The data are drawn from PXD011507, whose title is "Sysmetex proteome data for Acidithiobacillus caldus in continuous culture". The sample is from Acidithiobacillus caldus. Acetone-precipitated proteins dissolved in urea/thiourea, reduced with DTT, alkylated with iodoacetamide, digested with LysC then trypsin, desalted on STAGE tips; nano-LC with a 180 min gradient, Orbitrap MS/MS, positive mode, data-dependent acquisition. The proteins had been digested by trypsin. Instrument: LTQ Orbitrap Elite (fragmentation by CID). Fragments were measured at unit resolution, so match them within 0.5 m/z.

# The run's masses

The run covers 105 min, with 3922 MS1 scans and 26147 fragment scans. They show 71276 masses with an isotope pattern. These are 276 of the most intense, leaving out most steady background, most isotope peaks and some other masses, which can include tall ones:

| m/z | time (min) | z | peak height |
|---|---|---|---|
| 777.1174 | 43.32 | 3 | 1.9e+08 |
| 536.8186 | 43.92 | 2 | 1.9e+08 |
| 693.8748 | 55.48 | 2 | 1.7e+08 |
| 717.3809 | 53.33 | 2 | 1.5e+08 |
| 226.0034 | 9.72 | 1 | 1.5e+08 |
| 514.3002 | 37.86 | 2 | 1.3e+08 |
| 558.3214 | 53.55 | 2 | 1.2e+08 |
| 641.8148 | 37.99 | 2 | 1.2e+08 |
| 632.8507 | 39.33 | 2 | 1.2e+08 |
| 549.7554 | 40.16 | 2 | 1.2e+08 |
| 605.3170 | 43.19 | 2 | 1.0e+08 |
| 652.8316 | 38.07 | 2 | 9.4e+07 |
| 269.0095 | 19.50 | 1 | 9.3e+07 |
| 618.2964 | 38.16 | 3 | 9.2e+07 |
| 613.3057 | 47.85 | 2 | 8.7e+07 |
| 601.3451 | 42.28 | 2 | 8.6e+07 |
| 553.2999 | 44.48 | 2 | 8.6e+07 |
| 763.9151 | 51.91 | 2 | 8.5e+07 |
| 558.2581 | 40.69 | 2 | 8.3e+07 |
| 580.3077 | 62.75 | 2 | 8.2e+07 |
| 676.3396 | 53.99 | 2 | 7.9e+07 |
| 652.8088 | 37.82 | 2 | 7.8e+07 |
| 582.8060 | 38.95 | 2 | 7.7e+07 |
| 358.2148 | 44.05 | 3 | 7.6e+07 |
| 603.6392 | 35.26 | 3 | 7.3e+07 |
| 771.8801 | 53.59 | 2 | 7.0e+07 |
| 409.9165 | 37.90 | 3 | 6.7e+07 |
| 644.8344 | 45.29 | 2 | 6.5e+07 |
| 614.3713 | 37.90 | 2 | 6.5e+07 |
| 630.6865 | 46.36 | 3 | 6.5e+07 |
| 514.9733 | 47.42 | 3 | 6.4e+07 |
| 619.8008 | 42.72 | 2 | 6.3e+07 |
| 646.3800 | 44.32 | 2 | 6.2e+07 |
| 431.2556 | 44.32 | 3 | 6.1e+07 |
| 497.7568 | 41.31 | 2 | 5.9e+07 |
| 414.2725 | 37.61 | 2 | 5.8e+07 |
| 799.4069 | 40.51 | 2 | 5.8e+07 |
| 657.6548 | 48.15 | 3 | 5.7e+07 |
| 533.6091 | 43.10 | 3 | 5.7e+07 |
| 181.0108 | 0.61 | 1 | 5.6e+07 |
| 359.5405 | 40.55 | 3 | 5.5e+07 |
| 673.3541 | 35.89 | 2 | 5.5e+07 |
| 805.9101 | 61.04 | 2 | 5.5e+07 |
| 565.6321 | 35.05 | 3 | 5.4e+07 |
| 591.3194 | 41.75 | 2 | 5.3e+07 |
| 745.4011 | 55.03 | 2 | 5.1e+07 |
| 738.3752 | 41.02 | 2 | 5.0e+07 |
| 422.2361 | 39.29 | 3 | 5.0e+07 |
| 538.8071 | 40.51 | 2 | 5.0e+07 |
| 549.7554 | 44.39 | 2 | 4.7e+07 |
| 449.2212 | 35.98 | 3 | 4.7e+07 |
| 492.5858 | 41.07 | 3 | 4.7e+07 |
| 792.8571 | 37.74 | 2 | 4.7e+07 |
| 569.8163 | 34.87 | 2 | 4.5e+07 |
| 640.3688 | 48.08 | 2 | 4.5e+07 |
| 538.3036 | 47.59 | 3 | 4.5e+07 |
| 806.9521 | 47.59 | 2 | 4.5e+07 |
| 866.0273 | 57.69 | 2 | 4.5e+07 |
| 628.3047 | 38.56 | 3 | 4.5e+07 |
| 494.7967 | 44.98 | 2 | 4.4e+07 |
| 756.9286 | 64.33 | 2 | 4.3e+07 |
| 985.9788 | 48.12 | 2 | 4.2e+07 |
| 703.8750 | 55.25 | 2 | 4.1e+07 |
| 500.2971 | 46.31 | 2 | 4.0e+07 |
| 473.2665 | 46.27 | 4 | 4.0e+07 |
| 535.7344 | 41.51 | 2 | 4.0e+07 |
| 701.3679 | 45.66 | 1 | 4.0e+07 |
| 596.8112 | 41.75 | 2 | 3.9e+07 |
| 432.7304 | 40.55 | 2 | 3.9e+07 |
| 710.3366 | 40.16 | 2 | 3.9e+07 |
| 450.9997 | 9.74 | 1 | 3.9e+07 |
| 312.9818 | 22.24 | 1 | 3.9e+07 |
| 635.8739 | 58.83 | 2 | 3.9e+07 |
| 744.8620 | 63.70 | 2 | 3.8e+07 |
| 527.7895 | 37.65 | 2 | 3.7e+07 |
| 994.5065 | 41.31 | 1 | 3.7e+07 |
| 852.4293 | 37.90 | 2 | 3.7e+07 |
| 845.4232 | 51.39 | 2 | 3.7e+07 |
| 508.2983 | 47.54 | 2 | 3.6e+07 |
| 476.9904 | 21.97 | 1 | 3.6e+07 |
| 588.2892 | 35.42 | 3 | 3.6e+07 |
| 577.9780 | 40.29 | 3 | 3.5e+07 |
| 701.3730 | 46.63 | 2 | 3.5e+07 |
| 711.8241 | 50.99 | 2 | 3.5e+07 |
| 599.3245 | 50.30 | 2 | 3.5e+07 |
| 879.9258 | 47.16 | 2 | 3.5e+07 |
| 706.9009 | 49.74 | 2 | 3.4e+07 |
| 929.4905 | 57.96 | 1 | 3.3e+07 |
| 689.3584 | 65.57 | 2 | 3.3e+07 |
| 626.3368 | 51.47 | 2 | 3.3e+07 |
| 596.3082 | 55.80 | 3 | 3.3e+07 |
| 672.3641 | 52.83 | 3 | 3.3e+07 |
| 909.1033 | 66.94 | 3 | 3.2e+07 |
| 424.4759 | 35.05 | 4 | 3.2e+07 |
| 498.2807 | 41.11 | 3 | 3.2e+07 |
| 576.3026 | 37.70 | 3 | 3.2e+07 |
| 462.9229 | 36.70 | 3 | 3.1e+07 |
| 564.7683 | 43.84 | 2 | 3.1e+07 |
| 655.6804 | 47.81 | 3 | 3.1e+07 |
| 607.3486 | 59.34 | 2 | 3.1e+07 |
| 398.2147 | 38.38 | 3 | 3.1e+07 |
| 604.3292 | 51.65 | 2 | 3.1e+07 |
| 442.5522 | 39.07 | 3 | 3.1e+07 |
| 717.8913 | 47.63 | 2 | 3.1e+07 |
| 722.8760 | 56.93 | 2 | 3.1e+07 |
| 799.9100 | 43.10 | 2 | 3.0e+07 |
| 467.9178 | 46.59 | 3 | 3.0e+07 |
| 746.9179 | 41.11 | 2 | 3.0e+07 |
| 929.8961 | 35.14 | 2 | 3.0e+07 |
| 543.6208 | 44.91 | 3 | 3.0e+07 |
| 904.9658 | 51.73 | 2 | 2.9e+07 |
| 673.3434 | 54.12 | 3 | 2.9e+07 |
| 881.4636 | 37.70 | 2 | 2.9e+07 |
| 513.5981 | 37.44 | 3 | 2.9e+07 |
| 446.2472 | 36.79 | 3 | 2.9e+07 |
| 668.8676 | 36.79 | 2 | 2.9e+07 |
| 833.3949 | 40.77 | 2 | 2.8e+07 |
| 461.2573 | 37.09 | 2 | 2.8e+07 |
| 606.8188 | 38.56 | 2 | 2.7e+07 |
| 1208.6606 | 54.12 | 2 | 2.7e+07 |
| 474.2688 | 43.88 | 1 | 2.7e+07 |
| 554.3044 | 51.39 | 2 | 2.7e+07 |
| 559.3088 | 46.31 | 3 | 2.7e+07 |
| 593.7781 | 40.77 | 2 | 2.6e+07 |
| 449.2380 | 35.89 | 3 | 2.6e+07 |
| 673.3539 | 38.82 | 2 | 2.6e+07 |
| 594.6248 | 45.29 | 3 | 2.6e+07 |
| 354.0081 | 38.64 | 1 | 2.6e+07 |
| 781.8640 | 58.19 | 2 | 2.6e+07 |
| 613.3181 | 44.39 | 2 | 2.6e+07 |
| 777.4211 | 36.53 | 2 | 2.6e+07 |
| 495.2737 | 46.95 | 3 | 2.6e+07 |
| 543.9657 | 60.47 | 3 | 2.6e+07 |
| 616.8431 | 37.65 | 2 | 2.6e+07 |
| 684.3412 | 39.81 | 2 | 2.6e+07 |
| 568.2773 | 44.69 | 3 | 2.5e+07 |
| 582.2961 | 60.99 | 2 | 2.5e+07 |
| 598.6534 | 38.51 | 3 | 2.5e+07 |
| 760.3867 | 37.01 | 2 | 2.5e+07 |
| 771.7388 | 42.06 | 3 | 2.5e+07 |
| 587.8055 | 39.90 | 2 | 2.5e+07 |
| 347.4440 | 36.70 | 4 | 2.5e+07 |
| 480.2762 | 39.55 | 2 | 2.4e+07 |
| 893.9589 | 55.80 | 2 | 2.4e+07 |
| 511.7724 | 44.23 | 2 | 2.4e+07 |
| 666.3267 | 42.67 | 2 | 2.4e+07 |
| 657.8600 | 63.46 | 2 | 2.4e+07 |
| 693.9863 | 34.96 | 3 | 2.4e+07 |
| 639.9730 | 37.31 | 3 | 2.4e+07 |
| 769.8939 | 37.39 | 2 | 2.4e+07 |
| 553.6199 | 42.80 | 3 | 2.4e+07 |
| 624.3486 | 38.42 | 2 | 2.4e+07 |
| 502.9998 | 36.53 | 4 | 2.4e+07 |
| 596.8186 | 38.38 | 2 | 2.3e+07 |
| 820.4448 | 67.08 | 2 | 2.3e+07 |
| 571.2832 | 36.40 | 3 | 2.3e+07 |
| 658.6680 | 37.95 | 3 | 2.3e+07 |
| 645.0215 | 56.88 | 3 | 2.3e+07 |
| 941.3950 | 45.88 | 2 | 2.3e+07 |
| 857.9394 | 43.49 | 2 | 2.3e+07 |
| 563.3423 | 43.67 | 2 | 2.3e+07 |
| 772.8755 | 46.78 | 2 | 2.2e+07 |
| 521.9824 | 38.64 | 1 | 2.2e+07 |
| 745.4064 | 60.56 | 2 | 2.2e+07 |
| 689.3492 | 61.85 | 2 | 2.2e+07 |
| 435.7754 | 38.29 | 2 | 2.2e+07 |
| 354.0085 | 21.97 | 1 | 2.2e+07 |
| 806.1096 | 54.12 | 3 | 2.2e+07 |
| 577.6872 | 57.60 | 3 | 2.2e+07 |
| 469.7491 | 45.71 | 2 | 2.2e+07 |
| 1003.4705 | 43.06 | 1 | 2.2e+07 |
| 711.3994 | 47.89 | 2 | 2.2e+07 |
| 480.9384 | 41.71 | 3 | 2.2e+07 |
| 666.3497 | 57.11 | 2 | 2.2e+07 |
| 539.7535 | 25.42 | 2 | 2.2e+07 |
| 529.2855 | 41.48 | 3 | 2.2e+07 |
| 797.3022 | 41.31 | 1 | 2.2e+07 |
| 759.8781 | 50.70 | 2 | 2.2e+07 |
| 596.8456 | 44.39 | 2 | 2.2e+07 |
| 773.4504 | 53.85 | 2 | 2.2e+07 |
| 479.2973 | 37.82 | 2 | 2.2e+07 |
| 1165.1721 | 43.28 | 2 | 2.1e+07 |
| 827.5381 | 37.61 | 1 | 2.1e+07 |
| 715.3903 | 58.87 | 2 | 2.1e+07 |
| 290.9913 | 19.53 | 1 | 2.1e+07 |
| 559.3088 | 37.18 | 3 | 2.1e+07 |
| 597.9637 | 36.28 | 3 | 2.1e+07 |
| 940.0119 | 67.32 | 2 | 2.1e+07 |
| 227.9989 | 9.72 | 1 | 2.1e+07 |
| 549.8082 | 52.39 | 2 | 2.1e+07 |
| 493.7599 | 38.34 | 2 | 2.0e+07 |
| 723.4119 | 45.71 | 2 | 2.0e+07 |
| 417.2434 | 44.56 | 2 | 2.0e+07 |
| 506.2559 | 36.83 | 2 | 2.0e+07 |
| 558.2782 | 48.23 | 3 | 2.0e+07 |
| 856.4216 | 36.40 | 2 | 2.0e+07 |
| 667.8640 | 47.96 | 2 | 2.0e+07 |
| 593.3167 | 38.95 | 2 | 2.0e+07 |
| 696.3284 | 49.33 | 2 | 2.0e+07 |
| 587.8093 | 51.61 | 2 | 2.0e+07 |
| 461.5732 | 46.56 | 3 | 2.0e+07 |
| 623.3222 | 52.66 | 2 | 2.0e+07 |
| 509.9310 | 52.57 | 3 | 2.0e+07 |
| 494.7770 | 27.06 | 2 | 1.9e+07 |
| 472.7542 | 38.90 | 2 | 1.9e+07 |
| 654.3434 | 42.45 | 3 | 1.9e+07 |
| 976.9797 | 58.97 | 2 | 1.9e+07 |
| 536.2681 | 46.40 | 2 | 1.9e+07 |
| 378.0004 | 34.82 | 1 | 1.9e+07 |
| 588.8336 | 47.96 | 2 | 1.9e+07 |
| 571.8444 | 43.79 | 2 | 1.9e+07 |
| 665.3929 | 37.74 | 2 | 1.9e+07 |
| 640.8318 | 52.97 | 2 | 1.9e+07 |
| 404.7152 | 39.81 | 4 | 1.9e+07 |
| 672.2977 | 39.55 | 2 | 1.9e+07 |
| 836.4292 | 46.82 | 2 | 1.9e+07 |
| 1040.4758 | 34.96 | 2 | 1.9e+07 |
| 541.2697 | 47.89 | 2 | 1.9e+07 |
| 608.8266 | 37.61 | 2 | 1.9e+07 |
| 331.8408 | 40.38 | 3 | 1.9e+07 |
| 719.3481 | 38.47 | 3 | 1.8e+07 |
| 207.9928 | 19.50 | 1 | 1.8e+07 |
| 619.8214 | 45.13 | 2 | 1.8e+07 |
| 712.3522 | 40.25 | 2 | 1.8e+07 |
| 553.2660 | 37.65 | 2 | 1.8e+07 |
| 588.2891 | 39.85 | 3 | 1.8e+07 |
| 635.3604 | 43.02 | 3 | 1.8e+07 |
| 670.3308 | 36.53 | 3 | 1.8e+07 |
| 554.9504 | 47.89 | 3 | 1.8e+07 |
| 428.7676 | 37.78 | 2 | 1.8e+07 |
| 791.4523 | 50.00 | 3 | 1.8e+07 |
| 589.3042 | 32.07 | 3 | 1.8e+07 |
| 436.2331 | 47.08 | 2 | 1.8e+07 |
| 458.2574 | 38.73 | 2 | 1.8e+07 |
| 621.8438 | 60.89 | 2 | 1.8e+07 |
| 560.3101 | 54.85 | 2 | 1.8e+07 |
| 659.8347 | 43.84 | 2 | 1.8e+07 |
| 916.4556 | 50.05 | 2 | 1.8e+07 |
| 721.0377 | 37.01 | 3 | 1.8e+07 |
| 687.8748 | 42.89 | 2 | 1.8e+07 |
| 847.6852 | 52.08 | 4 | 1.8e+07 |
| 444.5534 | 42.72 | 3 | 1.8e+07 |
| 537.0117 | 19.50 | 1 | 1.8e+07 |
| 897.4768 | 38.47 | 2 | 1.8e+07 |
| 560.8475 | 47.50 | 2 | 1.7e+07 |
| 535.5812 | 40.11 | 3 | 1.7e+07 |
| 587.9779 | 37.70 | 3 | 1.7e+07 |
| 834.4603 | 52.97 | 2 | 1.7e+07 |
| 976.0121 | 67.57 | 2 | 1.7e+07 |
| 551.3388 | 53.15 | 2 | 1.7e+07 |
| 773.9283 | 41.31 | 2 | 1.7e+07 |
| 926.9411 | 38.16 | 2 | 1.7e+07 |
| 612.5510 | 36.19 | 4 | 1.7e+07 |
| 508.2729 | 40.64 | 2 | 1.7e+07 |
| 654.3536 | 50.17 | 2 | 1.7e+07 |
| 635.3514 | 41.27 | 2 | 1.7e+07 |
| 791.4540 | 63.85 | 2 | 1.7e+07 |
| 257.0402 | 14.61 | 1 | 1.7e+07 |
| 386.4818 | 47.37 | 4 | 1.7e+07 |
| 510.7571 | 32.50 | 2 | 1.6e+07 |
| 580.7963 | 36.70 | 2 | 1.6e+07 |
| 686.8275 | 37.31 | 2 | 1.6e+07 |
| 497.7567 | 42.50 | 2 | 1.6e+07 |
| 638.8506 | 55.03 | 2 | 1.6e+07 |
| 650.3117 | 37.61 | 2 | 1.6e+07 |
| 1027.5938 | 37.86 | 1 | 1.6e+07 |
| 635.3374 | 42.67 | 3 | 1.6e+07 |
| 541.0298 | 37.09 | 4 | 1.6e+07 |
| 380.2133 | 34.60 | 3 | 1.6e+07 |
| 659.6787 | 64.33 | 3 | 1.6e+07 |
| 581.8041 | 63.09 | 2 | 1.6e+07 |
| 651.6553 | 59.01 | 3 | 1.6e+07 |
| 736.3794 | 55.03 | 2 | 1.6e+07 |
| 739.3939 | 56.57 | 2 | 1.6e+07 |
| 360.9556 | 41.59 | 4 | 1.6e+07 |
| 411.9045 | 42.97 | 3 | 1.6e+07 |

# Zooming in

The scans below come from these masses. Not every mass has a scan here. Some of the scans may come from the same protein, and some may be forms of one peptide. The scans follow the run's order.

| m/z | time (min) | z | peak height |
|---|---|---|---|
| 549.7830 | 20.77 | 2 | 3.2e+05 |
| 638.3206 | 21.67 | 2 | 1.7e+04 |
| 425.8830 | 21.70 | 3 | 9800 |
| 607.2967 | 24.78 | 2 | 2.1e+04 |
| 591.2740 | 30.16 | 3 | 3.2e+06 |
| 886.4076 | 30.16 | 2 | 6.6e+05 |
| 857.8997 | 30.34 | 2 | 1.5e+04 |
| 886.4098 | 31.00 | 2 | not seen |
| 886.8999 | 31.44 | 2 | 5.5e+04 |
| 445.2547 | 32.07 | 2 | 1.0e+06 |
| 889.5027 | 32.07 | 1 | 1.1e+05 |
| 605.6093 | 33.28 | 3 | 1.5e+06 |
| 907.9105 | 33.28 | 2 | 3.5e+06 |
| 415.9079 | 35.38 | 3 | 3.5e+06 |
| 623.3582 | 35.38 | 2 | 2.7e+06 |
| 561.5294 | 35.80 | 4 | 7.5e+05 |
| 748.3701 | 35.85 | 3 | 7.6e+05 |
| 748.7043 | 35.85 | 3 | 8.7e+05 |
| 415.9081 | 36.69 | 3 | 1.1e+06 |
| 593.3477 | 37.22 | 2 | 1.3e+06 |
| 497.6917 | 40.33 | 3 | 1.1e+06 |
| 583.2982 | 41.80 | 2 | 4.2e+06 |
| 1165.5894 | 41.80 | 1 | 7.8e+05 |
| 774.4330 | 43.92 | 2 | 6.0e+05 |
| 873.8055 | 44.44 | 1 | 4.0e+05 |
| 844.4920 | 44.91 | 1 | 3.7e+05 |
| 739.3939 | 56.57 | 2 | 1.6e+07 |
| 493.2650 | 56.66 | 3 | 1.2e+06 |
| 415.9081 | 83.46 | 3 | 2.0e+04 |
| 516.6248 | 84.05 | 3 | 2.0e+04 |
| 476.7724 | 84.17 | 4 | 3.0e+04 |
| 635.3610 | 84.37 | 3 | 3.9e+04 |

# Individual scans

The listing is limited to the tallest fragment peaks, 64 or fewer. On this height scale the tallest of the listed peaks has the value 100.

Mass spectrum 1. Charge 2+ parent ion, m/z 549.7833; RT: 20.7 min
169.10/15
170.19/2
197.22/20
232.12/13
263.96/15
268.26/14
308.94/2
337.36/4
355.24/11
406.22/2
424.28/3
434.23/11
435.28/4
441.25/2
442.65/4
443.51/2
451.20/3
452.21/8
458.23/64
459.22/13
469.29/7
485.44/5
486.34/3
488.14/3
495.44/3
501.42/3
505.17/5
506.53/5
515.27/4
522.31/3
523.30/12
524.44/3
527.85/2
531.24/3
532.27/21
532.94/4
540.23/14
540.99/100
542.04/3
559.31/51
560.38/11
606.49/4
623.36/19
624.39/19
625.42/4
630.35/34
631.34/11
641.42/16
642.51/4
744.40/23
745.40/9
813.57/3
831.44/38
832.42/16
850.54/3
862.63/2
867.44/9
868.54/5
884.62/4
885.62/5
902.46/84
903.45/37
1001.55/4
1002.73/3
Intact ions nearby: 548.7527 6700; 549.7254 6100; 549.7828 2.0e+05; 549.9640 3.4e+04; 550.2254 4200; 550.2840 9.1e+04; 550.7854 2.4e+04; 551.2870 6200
Annotation: 232.12 y2 +GR, 458.23 y4 +PE, 559.31 y5 +T, 630.35 y6 +A, 744.40 y7 +N, 831.44 y8 +S, 902.46 y9 +A, 1001.55 y10 +V, 501.42 y10(2+), 197.22 b2 +PV, 268.26 b3 +A, 355.24 b4 +S, 469.29 b5 +N, 540.23 b6 +A, 641.42 b7 +T, 867.44 b9 +PE, 337.36 b4-H2O, 451.20 b5-H2O, 452.21 b5-NH3, 522.31 b6-H2O, 523.30 b6-NH3, 623.36 b7-H2O, 624.39 b7-NH3, 169.10 a2, 540.99 parent-H2O(2+), 459.22 y4 isotope, 524.44 b6-NH3 isotope, 560.38 y5 isotope, 625.42 b7-NH3 isotope, 631.34 y6 isotope, 642.51 b7 isotope, 745.40 y7 isotope, 832.42 y8 isotope, 868.54 b9 isotope, 903.45 y9 isotope, 1002.73 y10 isotope
Match: PVASNATPEGR, very strong, 99%

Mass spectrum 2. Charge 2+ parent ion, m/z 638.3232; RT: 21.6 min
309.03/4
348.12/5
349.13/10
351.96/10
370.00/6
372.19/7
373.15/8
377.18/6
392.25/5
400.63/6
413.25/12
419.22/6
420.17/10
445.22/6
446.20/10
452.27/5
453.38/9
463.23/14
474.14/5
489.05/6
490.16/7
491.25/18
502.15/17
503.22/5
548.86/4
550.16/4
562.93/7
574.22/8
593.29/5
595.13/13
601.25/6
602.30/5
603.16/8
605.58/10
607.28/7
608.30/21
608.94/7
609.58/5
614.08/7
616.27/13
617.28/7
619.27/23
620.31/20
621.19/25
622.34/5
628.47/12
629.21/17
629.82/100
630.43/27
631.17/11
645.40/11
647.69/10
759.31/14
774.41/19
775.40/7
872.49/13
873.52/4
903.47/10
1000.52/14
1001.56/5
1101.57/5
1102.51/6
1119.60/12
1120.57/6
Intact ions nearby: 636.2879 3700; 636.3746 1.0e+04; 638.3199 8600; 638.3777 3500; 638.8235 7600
Annotation: 645.40 y5, 774.41 y6 +E, 903.47 y7 +E, 452.27 y7(2+), 1119.60 y9 +SE, 373.15 b3 +RSE, 502.15 b4 +E, 631.17 b5 +E, 759.31 b6 +Q, 872.49 b7 +L, 1000.52 b8 +Q, 1102.51 y9-NH3, 629.21 parent-H2O(2+), 503.22 b4 isotope, 775.40 y6 isotope, 873.52 b7 isotope, 1001.56 b8 isotope, 1120.57 y9 isotope
Match: RSEEEQLQTR, very strong, 99%

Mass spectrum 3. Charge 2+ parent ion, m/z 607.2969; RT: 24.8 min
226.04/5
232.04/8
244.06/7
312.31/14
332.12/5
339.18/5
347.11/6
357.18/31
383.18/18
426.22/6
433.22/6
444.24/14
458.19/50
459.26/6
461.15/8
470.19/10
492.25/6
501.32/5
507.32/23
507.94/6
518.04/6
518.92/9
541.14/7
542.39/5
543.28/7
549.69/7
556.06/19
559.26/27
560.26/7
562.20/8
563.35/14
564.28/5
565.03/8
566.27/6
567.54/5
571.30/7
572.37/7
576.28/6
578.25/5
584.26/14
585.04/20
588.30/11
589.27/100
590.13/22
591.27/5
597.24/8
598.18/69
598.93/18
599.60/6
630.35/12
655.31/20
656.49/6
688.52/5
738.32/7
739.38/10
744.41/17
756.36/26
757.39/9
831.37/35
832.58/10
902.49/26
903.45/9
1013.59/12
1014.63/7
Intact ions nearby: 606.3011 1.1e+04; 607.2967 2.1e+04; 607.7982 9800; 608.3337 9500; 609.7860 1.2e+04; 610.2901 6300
Against scan 1, this peptide measures about 115.03 Da heavier. Shared peaks include that scan's y2, y4, y5, y6, y7, y8, y9 and y10(2+). Moved by the same mass: scan 1's b2 to 312.31 (b3 here), b3 to 383.18 (b4 here), b4 to 470.19 (b5 here), b5 to 584.26 (b6 here), b6 to 655.31 (b7 here).
Annotation: 232.04 y2 +GR, 458.19 y4 +PE, 559.26 y5 +T, 630.35 y6 +A, 744.41 y7 +N, 831.37 y8 +S, 902.49 y9 +A, 501.32 y10(2+) +V, 312.31 b3 +DPV, 383.18 b4 +A, 470.19 b5 +S, 584.26 b6 +N, 655.31 b7 +A, 756.36 b8 +T, 738.32 b8-H2O, 739.38 b8-NH3, 598.18 parent-H2O(2+), 459.26 y4 isotope, 560.26 y5 isotope, 656.49 b7 isotope, 757.39 b8 isotope, 903.45 y9 isotope
Match: DPVASNATPEGR, very strong, 99%

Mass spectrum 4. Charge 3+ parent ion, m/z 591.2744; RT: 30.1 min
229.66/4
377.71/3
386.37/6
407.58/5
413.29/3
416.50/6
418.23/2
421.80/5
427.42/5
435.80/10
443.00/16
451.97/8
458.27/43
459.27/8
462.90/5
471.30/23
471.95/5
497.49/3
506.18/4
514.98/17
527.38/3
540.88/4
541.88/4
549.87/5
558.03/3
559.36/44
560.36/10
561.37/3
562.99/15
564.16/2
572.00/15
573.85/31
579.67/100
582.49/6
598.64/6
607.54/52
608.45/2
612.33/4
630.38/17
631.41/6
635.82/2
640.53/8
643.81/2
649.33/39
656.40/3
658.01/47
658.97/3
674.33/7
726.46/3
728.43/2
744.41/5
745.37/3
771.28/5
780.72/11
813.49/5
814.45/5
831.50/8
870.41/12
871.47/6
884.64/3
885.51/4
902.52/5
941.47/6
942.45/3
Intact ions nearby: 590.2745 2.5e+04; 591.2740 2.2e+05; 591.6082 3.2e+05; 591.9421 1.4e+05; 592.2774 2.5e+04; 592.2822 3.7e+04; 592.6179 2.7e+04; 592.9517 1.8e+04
Relative to scan 3, this peptide measures about 558.22 Da heavier. Recurring here: that scan's y4, y5, y6, y7, y8 and y9. Shifted by that mass: scan 3's b3 to 870.41 (b8 here), b4 to 941.47 (b9 here).
Annotation: 458.27 y4, 559.36 y5 +T, 630.38 y6 +A, 744.41 y7 +N, 831.50 y8 +S, 902.52 y9 +A, 451.97 y9(2+), 549.87 y11(2+) +PV, 674.33 b6, 771.28 b7 +P, 870.41 b8 +V, 435.80 b8(2+), 941.47 b9 +A, 471.30 b9(2+), 514.98 b10(2+) +S, 572.00 b11(2+) +N, 658.01 b13(2+) +AT, 612.33 y6-H2O, 726.46 y7-H2O, 813.49 y8-H2O, 443.00 y9-H2O(2+), 562.99 b11-H2O(2+), 607.54 y12(2+) or b12(2+), 459.27 y4 isotope, 560.36 y5 isotope, 631.41 y6 isotope, 745.37 y7 isotope, 871.47 b8 isotope, 942.45 b9 isotope
Match: GHSYNDPVASNATPEGR, very strong, 99%

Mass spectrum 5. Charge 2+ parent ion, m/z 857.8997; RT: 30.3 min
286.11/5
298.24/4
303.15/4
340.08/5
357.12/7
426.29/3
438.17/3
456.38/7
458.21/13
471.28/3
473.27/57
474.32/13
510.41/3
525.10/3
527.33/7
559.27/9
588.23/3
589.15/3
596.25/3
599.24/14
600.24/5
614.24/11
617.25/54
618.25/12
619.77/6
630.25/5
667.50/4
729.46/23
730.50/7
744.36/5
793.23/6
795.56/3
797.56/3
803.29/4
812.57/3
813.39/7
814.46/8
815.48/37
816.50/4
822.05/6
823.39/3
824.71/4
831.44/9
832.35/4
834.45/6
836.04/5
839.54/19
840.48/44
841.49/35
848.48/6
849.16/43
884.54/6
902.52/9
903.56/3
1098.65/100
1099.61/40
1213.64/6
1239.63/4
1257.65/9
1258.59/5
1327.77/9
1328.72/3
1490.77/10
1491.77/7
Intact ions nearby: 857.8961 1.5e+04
Against scan 4, this peptide measures about 57.02 Da lighter. Recurring here: scan 4's y4, y5, y6, y7, y8 and y9. Shifted by that mass: scan 4's b6 to 617.25 (b5 here), b8 to 813.39 (b7 here).
Annotation: 458.21 y4, 559.27 y5 +T, 630.25 y6 +A, 744.36 y7 +N, 831.44 y8 +S, 902.52 y9 +A, 1098.65 y11 +PV, 1213.64 y12 +D, 1327.77 y13 +N, 1490.77 y14 +Y, 617.25 b5, 813.39 b7 +PV, 1257.65 b12, 814.46 y8-NH3, 599.24 b5-H2O, 795.56 b7-H2O, 1239.63 b12-H2O, 849.16 parent-H2O(2+), 618.25 b5 isotope, 832.35 y8 isotope, 903.56 y9 isotope, 1099.61 y11 isotope, 1258.59 b12 isotope, 1328.72 y13 isotope, 1491.77 y14 isotope
Match: HSYNDPVASNATPEGR, very strong, 99%

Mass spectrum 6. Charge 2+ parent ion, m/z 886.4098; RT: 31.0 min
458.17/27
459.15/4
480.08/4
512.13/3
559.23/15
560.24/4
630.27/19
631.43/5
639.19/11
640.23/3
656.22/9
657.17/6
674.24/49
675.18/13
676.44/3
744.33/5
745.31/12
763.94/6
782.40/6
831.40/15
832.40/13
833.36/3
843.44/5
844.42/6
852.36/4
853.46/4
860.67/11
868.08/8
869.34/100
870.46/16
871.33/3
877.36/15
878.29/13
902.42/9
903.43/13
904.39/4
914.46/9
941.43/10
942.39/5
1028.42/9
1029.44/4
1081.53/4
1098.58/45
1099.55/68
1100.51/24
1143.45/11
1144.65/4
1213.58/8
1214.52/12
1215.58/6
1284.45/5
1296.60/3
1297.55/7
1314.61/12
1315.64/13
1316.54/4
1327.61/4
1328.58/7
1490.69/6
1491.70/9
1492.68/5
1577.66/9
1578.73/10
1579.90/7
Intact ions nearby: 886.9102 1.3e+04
Same neutral mass as scan 4, in a different charge state. Recurring here: that scan's b6, b9, y4, y6, y7, y8 and y9.
Annotation: 458.17 y4, 630.27 y6 +AT, 744.33 y7 +N, 831.40 y8 +S, 902.42 y9 +A, 1098.58 y11 +PV, 1327.61 y13 +ND, 1490.69 y14 +Y, 1577.66 y15 +S, 674.24 b6, 941.43 b9 +PVA, 1028.42 b10 +S, 1314.61 b13 +NAT, 1081.53 y11-NH3, 656.22 b6-H2O, 852.36 b8-H2O, 1296.60 b13-H2O, 1297.55 b13-NH3, 559.23 b5 or y5, 877.36 parent-H2O(2+), 459.15 y4 isotope, 631.43 y6 isotope, 675.18 b6 isotope, 942.39 b9 isotope, 1029.44 b10 isotope, 1578.73 y15 isotope
Match: GHSYNDPVASNATPEGR, very strong, 99%

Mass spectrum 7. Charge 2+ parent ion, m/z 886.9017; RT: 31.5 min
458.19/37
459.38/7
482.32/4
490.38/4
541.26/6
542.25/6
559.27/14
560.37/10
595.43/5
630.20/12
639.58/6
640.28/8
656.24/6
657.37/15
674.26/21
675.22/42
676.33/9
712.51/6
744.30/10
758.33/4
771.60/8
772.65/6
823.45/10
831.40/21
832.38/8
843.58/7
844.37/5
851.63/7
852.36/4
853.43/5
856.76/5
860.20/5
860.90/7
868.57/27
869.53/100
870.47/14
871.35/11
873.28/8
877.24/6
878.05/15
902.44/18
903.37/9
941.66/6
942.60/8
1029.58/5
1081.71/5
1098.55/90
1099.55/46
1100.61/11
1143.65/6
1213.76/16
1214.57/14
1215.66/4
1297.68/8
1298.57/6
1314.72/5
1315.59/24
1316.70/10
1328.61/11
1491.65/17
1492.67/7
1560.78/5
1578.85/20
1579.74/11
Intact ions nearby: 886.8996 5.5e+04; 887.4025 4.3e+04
Against scan 6, this peptide measures about 0.98 Da heavier. Shared peaks include scan 6's y4, y6, y8, y9 and y11.
Annotation: 458.19 y4, 559.27 y5 +T, 630.20 y6 +A, 831.40 y8 +SN, 902.44 y9 +A, 1098.55 y11 +PV, 1213.76 y12 +D, 1328.61 y13 +N(+0.98), 1491.65 y14 +Y, 1578.85 y15 +S, 675.22 b6, 1315.59 b13, 771.60 b15(2+) +PE, 541.26 y5-H2O, 1560.78 y15-H2O, 657.37 b6-H2O, 853.43 b8-H2O, 1297.68 b13-H2O, 744.30 y7 or a7, 878.05 parent-H2O(2+), 459.38 y4 isotope, 676.33 b6 isotope, 832.38 y8 isotope, 903.37 y9 isotope, 1099.55 y11 isotope, 1316.70 b13 isotope, 1492.67 y14 isotope, 1579.74 y15 isotope
Match: GHSYN(+0.98)DPVASNATPEGR, very strong, 98%

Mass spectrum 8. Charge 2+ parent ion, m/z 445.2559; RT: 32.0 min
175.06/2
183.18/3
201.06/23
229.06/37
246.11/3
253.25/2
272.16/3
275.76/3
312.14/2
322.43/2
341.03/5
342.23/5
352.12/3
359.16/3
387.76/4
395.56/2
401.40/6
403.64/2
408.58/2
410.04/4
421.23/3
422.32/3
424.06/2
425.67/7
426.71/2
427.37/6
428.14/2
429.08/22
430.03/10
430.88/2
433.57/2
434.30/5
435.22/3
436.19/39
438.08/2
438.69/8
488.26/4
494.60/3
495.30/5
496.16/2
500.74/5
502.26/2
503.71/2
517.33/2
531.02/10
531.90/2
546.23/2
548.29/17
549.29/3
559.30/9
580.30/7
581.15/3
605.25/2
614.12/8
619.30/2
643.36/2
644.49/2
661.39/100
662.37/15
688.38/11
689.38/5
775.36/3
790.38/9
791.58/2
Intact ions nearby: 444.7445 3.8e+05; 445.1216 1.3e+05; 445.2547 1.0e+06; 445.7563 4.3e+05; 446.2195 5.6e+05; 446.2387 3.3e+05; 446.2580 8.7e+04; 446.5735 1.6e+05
Annotation: 434.30 y4, 548.29 y5 +N, 661.39 y6 +I, 790.38 y7 +E, 229.06 b2 +VE, 342.23 b3 +I, 201.06 a2, 436.19 parent-H2O(2+), 549.29 y5 isotope, 662.37 y6 isotope
Match: VEINSSIK, strong, 95%

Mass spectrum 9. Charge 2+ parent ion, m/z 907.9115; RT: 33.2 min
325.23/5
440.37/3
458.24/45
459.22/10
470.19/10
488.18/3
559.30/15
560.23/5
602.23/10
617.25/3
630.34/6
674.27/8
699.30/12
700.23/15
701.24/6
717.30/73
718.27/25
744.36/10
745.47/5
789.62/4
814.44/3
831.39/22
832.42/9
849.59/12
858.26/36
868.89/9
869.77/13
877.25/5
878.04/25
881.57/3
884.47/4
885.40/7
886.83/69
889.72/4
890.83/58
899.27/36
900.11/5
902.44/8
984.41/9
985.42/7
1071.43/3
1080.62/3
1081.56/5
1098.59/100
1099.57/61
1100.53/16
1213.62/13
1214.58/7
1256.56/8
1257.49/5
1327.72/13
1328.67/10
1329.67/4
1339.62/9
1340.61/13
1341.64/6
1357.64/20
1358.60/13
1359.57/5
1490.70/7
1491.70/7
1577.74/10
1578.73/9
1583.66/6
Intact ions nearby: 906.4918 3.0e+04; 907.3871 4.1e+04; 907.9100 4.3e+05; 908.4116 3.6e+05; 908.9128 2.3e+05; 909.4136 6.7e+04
Against scan 6, the neutral mass is about 43.00 Da heavier. The peaks in common include scan 6's y6, y7, y8, y9, y11, y13, y14 and y15. Moved by the same mass: scan 6's b6 to 717.30, b9 to 984.41, b10 to 1071.43, b13 to 1357.64.
Annotation: 458.24 y4, 559.30 y5 +T, 630.34 y6 +A, 744.36 y7 +N, 831.39 y8 +S, 902.44 y9 +A, 1098.59 y11 +PV, 1213.62 y12 +D, 1327.72 y13 +N, 1490.70 y14 +Y, 1577.74 y15 +S, 789.62 y15(2+), 858.26 y16(2+) +H, 325.23 b3 +(+43.01)-GHS, 488.18 b4 +Y, 602.23 b5 +N, 717.30 b6 +D, 984.41 b9 +PVA, 1071.43 b10 +S, 1256.56 b12 +NA, 1357.64 b13 +T, 1583.66 b15 +PE, 440.37 y4-H2O, 884.47 y9-H2O, 1080.62 y11-H2O, 1081.56 y11-NH3, 470.19 b4-H2O, 699.30 b6-H2O, 700.23 b6-NH3, 1339.62 b13-H2O, 1340.61 b13-NH3, 899.27 parent-H2O(2+), 459.22 y4 isotope, 560.23 y5 isotope, 701.24 b6-NH3 isotope, 718.27 b6 isotope, 745.47 y7 isotope, 832.42 y8 isotope, 1099.57 y11 isotope, 1214.58 y12 isotope, 1257.49 b12 isotope, 1328.67 y13 isotope, 1341.64 b13-NH3 isotope, 1358.60 b13 isotope, 1491.70 y14 isotope, 1578.73 y15 isotope
Match: (+43.01)-GHSYNDPVASNATPEGR, strong, 85%; else another sequence or form, very weak, 15%

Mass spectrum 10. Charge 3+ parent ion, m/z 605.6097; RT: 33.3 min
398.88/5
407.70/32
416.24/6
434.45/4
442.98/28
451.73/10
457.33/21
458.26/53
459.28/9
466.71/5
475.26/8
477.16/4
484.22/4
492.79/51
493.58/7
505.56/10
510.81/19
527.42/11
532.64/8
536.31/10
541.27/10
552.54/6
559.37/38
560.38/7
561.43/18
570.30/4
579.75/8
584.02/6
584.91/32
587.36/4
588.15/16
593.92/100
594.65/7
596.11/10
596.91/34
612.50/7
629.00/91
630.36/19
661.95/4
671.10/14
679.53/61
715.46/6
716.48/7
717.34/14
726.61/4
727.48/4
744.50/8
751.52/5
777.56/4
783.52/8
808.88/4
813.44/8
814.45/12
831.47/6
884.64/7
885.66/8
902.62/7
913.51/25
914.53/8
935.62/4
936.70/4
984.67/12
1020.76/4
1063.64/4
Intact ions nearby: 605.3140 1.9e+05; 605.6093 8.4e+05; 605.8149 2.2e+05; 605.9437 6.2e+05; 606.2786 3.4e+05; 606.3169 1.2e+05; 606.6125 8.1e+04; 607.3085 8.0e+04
The same neutral mass as scan 9, in a different charge state and at about the same time. Recurring here: scan 9's b6, y4, y5, y6, y7, y8 and y9.
Annotation: 458.26 y4, 559.37 y5 +T, 630.36 y6 +A, 744.50 y7 +N, 831.47 y8 +S, 416.24 y8(2+), 902.62 y9 +A, 451.73 y9(2+), 717.34 b6, 407.70 b7(2+) +P, 913.51 b8 +V, 457.33 b8(2+), 492.79 b9(2+) +A, 536.31 b10(2+) +S, 629.00 b12(2+) +NA, 679.53 b13(2+) +T, 813.44 y8-H2O, 442.98 y9-H2O(2+), 527.42 b10-H2O(2+), 814.45 b7 or y8-NH3, 459.28 y4 isotope, 560.38 y5 isotope, 914.53 b8 isotope
Match: (+43.01)-GHSYNDPVASNATPEGR, moderate, 70%; else another sequence or form, very weak, 30%

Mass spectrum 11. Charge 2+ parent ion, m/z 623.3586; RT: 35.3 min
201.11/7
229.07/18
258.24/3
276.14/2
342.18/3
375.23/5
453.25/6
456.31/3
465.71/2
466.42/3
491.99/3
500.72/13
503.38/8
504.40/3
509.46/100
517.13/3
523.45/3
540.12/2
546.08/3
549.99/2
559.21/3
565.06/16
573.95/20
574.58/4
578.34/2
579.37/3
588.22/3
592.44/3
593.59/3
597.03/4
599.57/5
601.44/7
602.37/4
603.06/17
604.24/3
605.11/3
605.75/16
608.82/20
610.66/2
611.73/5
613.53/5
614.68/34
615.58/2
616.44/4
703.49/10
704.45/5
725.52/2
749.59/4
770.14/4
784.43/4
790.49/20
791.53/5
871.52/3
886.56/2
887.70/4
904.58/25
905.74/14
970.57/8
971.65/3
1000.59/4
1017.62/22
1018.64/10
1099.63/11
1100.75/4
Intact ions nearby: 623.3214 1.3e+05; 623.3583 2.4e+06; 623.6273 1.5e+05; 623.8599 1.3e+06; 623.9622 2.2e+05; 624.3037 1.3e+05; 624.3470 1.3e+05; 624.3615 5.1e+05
Compared with scan 8, this peptide measures about 356.21 Da heavier. The peaks in common include that scan's b2 and b3. Shifted by that mass: scan 8's y4 to 790.49 (y7 here), y5 to 904.58 (y8 here), y6 to 1017.62 (y9 here).
Annotation: 276.14 y2 +EK, 375.23 y3 +V, 503.38 y4 +K, 616.44 y5 +I, 703.49 y6 +S, 790.49 y7 +S, 904.58 y8 +N, 1017.62 y9 +I, 509.46 y9(2+), 573.95 y10(2+) +E, 229.07 b2 +VE, 342.18 b3 +I, 456.31 b4 +N, 871.52 b8, 970.57 b9 +V, 1099.63 b10 +E, 258.24 y2-H2O, 886.56 y8-H2O, 1000.59 y9-NH3, 565.06 y10-H2O(2+), 201.11 a2, 614.68 parent-H2O(2+), 504.40 y4 isotope, 704.45 y6 isotope, 791.53 y7 isotope, 905.74 y8 isotope, 971.65 b9 isotope, 1018.64 y9 isotope, 1100.75 b10 isotope
Match: VEINSSIKVEK, very strong, 99%

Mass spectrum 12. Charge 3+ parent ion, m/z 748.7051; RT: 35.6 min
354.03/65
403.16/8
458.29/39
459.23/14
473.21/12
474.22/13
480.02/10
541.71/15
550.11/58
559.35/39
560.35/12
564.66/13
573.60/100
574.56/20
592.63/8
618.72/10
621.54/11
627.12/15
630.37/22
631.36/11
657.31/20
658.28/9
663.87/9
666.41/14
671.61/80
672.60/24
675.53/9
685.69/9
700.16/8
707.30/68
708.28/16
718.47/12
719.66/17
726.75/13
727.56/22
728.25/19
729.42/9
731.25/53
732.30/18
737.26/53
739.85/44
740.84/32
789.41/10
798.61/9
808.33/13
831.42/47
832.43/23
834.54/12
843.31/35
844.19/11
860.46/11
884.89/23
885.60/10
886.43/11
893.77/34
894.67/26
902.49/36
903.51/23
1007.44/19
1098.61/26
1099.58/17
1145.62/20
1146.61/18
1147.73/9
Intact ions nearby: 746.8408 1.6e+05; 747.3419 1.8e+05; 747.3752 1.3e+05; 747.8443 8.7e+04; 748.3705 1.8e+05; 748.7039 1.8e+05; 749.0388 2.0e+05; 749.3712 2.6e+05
Annotation: 458.29 y4, 559.35 y5 +T, 630.37 y6 +A, 831.42 y8 +SN, 902.49 y9 +A, 1098.61 y11 +PV, 550.11 y11(2+), 789.41 y15(2+), 886.43 y17(2+) +GH, 666.41 b6, 1145.62 b10, 573.60 b10(2+), 707.30 b13(2+) +PVA, 843.31 b16(2+) +SNA, 893.77 b17(2+) +T, 798.61 b15-H2O(2+), 671.61 b12(2+) or b19(3+), 459.23 y4 isotope, 560.35 y5 isotope, 631.36 y6 isotope, 832.43 y8 isotope, 903.51 y9 isotope, 1099.58 y11 isotope, 1146.61 b10 isotope
Match: MVLKGHSYNDPVASNATPEGR with an M+1 precursor, strong, 90%; else MVLKGHSYN(+0.98)DPVASNATPEGR, very weak, 5%

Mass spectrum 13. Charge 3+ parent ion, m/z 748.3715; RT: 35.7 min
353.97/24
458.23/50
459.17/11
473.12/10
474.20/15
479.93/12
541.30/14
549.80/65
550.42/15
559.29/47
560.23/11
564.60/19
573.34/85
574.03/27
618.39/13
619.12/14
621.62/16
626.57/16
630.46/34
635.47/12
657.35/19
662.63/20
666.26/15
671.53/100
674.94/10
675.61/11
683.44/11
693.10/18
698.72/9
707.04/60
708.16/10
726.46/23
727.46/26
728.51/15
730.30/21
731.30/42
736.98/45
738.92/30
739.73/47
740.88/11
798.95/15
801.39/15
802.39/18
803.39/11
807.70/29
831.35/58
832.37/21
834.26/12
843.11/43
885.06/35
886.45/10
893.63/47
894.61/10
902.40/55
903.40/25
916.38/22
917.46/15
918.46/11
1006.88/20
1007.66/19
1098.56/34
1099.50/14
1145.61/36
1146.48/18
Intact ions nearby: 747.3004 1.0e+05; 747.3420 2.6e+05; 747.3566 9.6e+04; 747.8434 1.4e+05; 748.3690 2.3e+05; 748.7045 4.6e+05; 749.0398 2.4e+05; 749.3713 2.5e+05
Relative to scan 6, the neutral mass is about 471.29 Da heavier. The peaks in common include scan 6's y4, y6, y8, y9 and y11. Moved by the same mass: scan 6's b6 to 1145.61 (b10 here).
Annotation: 458.23 y4, 559.29 y5 +T, 630.46 y6 +A, 831.35 y8 +SN, 902.40 y9 +A, 1098.56 y11 +PV, 549.80 y11(2+), 886.45 y17(2+), 916.38 b8, 1145.61 b10 +ND, 573.34 b10(2+), 707.04 b13(2+) +PVA, 807.70 b15(2+) +SN, 843.11 b16(2+) +A, 893.63 b17(2+) +T, 671.53 b12(2+) or b19(3+), 1006.88 y19(2+) or b19(2+), 459.17 y4 isotope, 560.23 y5 isotope, 832.37 y8 isotope, 903.40 y9 isotope, 917.46 b8 isotope, 1099.50 y11 isotope, 1146.48 b10 isotope
Match: MVLKGHSYNDPVASNATPEGR, very strong, 99%

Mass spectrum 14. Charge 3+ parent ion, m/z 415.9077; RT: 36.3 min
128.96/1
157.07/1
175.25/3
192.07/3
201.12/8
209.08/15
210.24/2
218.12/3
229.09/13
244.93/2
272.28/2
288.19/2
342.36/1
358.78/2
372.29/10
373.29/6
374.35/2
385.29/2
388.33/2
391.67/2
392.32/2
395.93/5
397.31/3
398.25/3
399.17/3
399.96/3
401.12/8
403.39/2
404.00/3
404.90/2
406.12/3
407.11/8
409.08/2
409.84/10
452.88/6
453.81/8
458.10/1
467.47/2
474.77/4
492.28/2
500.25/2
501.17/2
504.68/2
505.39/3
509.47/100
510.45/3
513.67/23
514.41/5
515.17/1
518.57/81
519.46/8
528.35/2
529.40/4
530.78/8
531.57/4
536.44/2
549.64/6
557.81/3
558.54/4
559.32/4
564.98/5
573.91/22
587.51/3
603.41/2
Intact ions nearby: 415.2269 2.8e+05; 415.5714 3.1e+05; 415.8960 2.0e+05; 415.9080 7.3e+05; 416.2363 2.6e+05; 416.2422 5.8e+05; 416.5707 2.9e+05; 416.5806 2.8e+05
Same neutral mass as scan 11, at another charge. Recurring here: scan 11's b2, y9(2+) and y10(2+).
Annotation: 395.93 y7(2+), 452.88 y8(2+) +N, 509.47 y9(2+) +I, 573.91 y10(2+) +E, 229.09 b2 +VE, 372.29 b7(2+), 201.12 a2
Match: VEINSSIKVEK, strong, 90%

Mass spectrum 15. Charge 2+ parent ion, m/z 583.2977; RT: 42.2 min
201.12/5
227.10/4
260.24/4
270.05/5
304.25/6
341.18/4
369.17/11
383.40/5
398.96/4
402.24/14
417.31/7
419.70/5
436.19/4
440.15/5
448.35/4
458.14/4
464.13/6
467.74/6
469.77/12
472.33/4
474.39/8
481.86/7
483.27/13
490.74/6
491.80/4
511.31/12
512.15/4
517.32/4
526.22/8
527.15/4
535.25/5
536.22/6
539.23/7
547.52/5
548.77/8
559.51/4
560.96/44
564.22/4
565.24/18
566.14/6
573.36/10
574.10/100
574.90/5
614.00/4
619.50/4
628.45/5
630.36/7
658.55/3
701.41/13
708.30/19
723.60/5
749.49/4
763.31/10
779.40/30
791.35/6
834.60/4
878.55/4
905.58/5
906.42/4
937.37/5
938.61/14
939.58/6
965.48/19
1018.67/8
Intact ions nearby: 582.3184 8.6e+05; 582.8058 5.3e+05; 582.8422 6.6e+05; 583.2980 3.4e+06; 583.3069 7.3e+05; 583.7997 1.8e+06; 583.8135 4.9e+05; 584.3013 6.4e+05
Annotation: 304.25 y2 +ER, 417.31 y3 +L, 708.30 y5 +QY, 779.40 y6 +A, 878.55 y7 +V, 965.48 y8 +S, 483.27 y8(2+), 201.12 b2 +AE, 458.14 b5 +SVA, 749.49 b7 +QY, 474.39 y8-H2O(2+), 270.05 b3-H2O, 369.17 b4-H2O, 260.24 a3, 574.10 parent-H2O(2+)
Match: AESVAQYLER, very strong, 99%

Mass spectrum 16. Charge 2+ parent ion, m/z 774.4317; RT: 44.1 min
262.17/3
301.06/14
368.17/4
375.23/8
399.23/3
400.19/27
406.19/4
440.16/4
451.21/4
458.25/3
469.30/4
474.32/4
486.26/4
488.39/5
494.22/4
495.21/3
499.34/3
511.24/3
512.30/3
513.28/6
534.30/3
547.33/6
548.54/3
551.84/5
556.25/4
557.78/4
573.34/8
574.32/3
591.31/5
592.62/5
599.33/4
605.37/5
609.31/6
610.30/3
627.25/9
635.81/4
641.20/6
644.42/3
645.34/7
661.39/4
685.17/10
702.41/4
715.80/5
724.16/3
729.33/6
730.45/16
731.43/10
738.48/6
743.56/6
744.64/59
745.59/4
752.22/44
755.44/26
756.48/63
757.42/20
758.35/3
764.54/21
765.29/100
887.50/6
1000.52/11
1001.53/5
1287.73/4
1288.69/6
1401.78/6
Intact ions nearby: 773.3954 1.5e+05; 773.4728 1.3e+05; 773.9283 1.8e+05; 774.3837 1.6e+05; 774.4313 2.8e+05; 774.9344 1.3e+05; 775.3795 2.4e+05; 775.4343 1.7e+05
Compared with scan 8, the neutral mass is about 658.35 Da heavier. The peaks in common include scan 8's y6. Shifted by that mass: that scan's b2 to 887.50 (b7 here), b3 to 1000.52 (b8 here).
Annotation: 661.39 y6, 1287.73 y11, 375.23 b3 +FLN, 887.50 b7, 1000.52 b8 +I, 1288.69 b11 +NSS, 1401.78 b12 +I, 486.26 b4-NH3, 730.45 a6, 765.29 parent-H2O(2+), 1001.53 b8 isotope
Match: FLNQRVEINSSIK, very strong, 99%

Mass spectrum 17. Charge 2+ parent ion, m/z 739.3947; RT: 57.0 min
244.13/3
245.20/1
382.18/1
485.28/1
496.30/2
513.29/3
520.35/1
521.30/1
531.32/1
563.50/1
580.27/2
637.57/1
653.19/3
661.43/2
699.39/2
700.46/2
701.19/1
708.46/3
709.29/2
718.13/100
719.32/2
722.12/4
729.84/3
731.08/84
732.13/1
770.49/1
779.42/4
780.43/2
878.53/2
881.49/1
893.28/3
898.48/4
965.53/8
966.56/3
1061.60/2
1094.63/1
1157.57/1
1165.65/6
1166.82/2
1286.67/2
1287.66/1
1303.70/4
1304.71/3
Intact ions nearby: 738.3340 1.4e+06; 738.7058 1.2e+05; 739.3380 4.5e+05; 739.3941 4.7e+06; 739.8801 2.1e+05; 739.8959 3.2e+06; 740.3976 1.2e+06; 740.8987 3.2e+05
Compared with scan 15, this peptide measures about 312.19 Da heavier. The peaks in common include scan 15's y5, y6, y7 and y8. Shifted by that mass: scan 15's b2 to 513.29 (b4 here), b5 to 770.49 (b7 here), b7 to 1061.60 (b9 here).
Annotation: 708.46 y5, 779.42 y6 +A, 878.53 y7 +V, 965.53 y8 +S, 1165.65 y10 +AE, 513.29 b4, 699.39 b6 +SV, 770.49 b7 +A, 898.48 b8 +Q, 1061.60 b9 +Y, 496.30 b4-NH3, 780.43 y6 isotope, 966.56 y8 isotope, 1166.82 y10 isotope
Match: (+43.01)-LRAESVAQYLER, strong, 85%; else another sequence or form, very weak, 15%

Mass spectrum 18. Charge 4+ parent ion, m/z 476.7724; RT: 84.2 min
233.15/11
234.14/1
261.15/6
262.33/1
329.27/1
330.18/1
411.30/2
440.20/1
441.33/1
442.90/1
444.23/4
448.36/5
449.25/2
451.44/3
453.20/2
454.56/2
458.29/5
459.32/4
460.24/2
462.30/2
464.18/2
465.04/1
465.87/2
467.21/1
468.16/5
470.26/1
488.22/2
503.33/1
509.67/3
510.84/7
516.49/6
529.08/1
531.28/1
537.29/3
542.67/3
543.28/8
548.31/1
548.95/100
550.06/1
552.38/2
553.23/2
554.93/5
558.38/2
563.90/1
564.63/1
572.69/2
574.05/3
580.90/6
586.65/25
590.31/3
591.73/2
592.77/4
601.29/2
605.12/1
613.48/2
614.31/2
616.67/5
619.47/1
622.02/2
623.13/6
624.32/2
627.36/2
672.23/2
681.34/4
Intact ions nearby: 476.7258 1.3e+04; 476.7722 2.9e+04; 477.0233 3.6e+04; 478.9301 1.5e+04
Annotation: 574.05 y10(2+), 261.15 b2 +FL, 233.15 a2, 548.95 y14(3+) or b9-H2O(2+), 586.65 y15(3+) or b15(3+)
Match: FLNQRVEINSSIKVEK, very strong, 99%

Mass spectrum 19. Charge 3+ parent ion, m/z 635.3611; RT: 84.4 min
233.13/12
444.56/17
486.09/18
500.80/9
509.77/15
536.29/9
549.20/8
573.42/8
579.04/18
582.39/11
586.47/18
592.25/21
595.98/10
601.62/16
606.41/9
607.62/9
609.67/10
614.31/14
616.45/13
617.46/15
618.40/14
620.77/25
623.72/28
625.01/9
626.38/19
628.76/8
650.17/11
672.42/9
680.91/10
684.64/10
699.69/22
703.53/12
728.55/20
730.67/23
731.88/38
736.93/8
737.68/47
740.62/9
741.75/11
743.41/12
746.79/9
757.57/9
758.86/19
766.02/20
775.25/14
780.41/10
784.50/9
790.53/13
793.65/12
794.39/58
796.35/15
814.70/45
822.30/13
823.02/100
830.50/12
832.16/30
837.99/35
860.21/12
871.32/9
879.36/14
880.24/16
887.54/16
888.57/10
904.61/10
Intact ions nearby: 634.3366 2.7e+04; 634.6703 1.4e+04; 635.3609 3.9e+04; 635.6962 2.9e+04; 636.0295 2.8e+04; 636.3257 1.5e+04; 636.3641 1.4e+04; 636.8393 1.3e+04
Against scan 11, this peptide measures about 658.36 Da heavier. Shared peaks include scan 11's y5, y6, y7 and y8. Shifted by that mass: that scan's b2 to 887.54 (b7 here).
Annotation: 616.45 y5, 703.53 y6 +S, 790.53 y7 +S, 904.61 y8 +N, 887.54 b7, 601.62 b10(2+) +INS, 814.70 b14(2+), 233.13 a2, 879.36 y15(2+) or b15(2+), 888.57 b7 isotope
Match: FLNQRVEINSSIKVEK, very strong, 99%

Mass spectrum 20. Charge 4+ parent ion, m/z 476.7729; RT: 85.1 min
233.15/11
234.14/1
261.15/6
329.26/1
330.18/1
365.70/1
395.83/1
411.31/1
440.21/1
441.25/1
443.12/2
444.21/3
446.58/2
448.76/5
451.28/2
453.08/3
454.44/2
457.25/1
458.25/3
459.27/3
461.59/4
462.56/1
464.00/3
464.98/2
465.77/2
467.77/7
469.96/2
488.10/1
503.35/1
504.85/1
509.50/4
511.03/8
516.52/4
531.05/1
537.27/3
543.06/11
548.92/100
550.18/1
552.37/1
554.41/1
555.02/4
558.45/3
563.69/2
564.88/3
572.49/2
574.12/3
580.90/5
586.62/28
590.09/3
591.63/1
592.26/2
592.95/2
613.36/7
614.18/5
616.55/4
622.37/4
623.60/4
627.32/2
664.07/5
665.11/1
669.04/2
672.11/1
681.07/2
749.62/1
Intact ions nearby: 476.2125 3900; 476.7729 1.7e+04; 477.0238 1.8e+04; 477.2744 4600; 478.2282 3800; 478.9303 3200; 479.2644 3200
Annotation: 616.55 y5, 509.50 y9(2+), 623.60 y11(2+) +VE, 261.15 b2 +FL, 233.15 a2, 543.06 y14-H2O(3+) or y14-NH3(3+), 548.92 y14(3+) or b9-H2O(2+), 586.62 y15(3+) or b15(3+)
Match: FLNQRVEINSSIKVEK, very strong, 99%

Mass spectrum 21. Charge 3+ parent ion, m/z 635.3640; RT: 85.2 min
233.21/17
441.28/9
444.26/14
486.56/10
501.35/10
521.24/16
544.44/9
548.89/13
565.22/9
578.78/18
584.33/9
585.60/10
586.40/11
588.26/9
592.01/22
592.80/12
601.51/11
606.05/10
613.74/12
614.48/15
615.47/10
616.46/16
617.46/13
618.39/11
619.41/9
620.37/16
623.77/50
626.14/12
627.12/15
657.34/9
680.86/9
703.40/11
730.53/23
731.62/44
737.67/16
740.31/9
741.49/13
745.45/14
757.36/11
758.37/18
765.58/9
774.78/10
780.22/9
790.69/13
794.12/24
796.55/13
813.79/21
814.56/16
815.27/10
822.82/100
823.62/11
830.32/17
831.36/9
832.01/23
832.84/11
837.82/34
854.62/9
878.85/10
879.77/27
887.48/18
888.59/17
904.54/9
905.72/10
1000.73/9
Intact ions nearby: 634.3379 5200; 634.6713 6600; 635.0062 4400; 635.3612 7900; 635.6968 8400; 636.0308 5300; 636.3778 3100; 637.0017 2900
Same precursor as scan 19. The peaks in common include scan 19's b7, b10(2+), y5, y6 and y8.
Annotation: 616.46 y5, 703.40 y6 +S, 904.54 y8 +NS, 623.77 y11(2+) +VEI, 822.82 y14(2+) +NQR, 758.37 b6, 887.48 b7 +E, 601.51 b10(2+) +INS, 815.27 b14(2+), 879.77 b15(2+) +E, 233.21 a2, 548.89 y14(3+) or b9-H2O(2+), 765.58 y13(2+) or b13(2+)
Match: FLNQRVEINSSIKVEK, very strong, 99%

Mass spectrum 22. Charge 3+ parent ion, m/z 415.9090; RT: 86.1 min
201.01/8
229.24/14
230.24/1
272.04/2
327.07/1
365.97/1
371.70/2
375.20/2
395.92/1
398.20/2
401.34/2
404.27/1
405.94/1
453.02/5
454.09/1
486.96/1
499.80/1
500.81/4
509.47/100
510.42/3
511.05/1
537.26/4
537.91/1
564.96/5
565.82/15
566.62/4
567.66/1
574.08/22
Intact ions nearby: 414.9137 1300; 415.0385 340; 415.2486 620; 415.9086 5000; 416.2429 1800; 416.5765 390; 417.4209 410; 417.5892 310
Same neutral mass as scan 11, in a different charge state, but 51 min later. Shared peaks include scan 11's b2, y9(2+) and y10(2+).
Annotation: 453.02 y8(2+), 509.47 y9(2+) +I, 574.08 y10(2+) +E, 229.24 b2 +VE, 564.96 y10-H2O(2+), 201.01 a2
Match: VEINSSIKVEK, very strong, 99%

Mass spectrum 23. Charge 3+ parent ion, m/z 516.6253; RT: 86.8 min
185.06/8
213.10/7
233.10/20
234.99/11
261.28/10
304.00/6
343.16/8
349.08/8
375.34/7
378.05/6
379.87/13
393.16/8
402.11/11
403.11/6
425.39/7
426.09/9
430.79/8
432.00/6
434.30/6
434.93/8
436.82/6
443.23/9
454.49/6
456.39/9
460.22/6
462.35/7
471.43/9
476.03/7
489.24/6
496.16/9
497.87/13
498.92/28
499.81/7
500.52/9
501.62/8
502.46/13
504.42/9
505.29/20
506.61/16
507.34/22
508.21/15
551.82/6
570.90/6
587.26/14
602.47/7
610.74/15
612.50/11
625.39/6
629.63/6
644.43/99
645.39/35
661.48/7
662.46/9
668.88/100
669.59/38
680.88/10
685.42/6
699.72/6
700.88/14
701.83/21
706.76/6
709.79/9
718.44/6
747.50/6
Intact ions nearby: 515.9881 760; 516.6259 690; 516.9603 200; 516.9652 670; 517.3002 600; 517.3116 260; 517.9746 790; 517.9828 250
Annotation: 434.30 y4, 661.48 y6 +IN, 587.26 y10(2+), 644.43 y11(2+) +N, 700.88 y12(2+) +L, 261.28 b2 +FL, 375.34 b3 +N, 379.87 b6(2+) +QRV, 701.83 b12(2+), 233.10 a2
Match: FLNQRVEINSSIK, very strong, 99%

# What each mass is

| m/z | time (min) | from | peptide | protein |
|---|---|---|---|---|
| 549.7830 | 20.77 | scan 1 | PVASNATPEGR | OmpA-like domain-containing protein (A0A1E7YU63) |
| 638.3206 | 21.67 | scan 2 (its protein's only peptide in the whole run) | RSEEEQLQTR | Magnesium transporter CorA (A0A1E7YSA6) (rests on one peptide) |
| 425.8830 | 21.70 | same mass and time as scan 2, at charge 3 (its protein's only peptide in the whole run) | RSEEEQLQTR | Magnesium transporter CorA (A0A1E7YSA6) (rests on one peptide) |
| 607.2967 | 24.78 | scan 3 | DPVASNATPEGR | OmpA-like domain-containing protein (A0A1E7YU63) |
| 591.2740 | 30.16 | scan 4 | GHSYNDPVASNATPEGR | OmpA-like domain-containing protein (A0A1E7YU63) |
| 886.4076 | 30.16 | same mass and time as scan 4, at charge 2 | GHSYNDPVASNATPEGR | OmpA-like domain-containing protein (A0A1E7YU63) |
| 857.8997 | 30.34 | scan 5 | HSYNDPVASNATPEGR | OmpA-like domain-containing protein (A0A1E7YU63) |
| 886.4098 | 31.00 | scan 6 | GHSYNDPVASNATPEGR | OmpA-like domain-containing protein (A0A1E7YU63) |
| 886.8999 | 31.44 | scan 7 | GHSYN(+0.98)DPVASNATPEGR | OmpA-like domain-containing protein (A0A1E7YU63) |
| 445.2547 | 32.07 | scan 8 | VEINSSIK | OmpA-like domain-containing protein (A0A1E7YU63) |
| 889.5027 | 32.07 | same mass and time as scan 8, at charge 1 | VEINSSIK | OmpA-like domain-containing protein (A0A1E7YU63) |
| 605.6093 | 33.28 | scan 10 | (+43.01)-GHSYNDPVASNATPEGR (uncertain) | OmpA-like domain-containing protein (A0A1E7YU63), if the peptide is right |
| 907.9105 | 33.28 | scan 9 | (+43.01)-GHSYNDPVASNATPEGR | OmpA-like domain-containing protein (A0A1E7YU63) |
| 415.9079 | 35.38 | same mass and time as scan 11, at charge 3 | VEINSSIKVEK | OmpA-like domain-containing protein (A0A1E7YU63) |
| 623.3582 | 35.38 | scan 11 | VEINSSIKVEK | OmpA-like domain-containing protein (A0A1E7YU63) |
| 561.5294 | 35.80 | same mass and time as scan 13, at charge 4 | MVLKGHSYNDPVASNATPEGR | OmpA-like domain-containing protein (A0A1E7YU63) |
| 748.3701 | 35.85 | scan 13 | MVLKGHSYNDPVASNATPEGR | OmpA-like domain-containing protein (A0A1E7YU63) |
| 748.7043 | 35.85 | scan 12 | MVLKGHSYNDPVASNATPEGR with an M+1 precursor | OmpA-like domain-containing protein (A0A1E7YU63) |
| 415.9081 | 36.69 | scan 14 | VEINSSIKVEK | OmpA-like domain-containing protein (A0A1E7YU63) |
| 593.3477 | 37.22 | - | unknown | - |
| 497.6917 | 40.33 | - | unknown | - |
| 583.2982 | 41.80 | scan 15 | AESVAQYLER | OmpA-like domain-containing protein (A0A1E7YU63) |
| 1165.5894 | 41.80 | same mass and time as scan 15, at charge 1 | AESVAQYLER | OmpA-like domain-containing protein (A0A1E7YU63) |
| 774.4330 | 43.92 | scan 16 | FLNQRVEINSSIK | OmpA-like domain-containing protein (A0A1E7YU63) |
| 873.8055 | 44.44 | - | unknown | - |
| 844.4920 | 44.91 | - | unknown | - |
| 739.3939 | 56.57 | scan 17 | (+43.01)-LRAESVAQYLER | OmpA-like domain-containing protein (A0A1E7YU63) |
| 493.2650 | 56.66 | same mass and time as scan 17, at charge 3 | (+43.01)-LRAESVAQYLER | OmpA-like domain-containing protein (A0A1E7YU63) |
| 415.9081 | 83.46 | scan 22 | VEINSSIKVEK | OmpA-like domain-containing protein (A0A1E7YU63) |
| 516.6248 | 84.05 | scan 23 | FLNQRVEINSSIK | OmpA-like domain-containing protein (A0A1E7YU63) |
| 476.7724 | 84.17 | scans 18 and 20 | FLNQRVEINSSIKVEK | OmpA-like domain-containing protein (A0A1E7YU63) |
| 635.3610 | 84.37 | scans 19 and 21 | FLNQRVEINSSIKVEK | OmpA-like domain-containing protein (A0A1E7YU63) |

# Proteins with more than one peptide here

- Scans 1, 3, 4, 5, 6, 7, 8, 9, 11, 12, 13, 14, 15, 16, 17, 18, 19, 20, 21, 22 and 23: 11 peptides of OmpA-like domain-containing protein (BAE30_09820, A0A1E7YU63). These scans cover residues 157-168 and 176-212 of its 216 residues. Scan 10 may belong here too.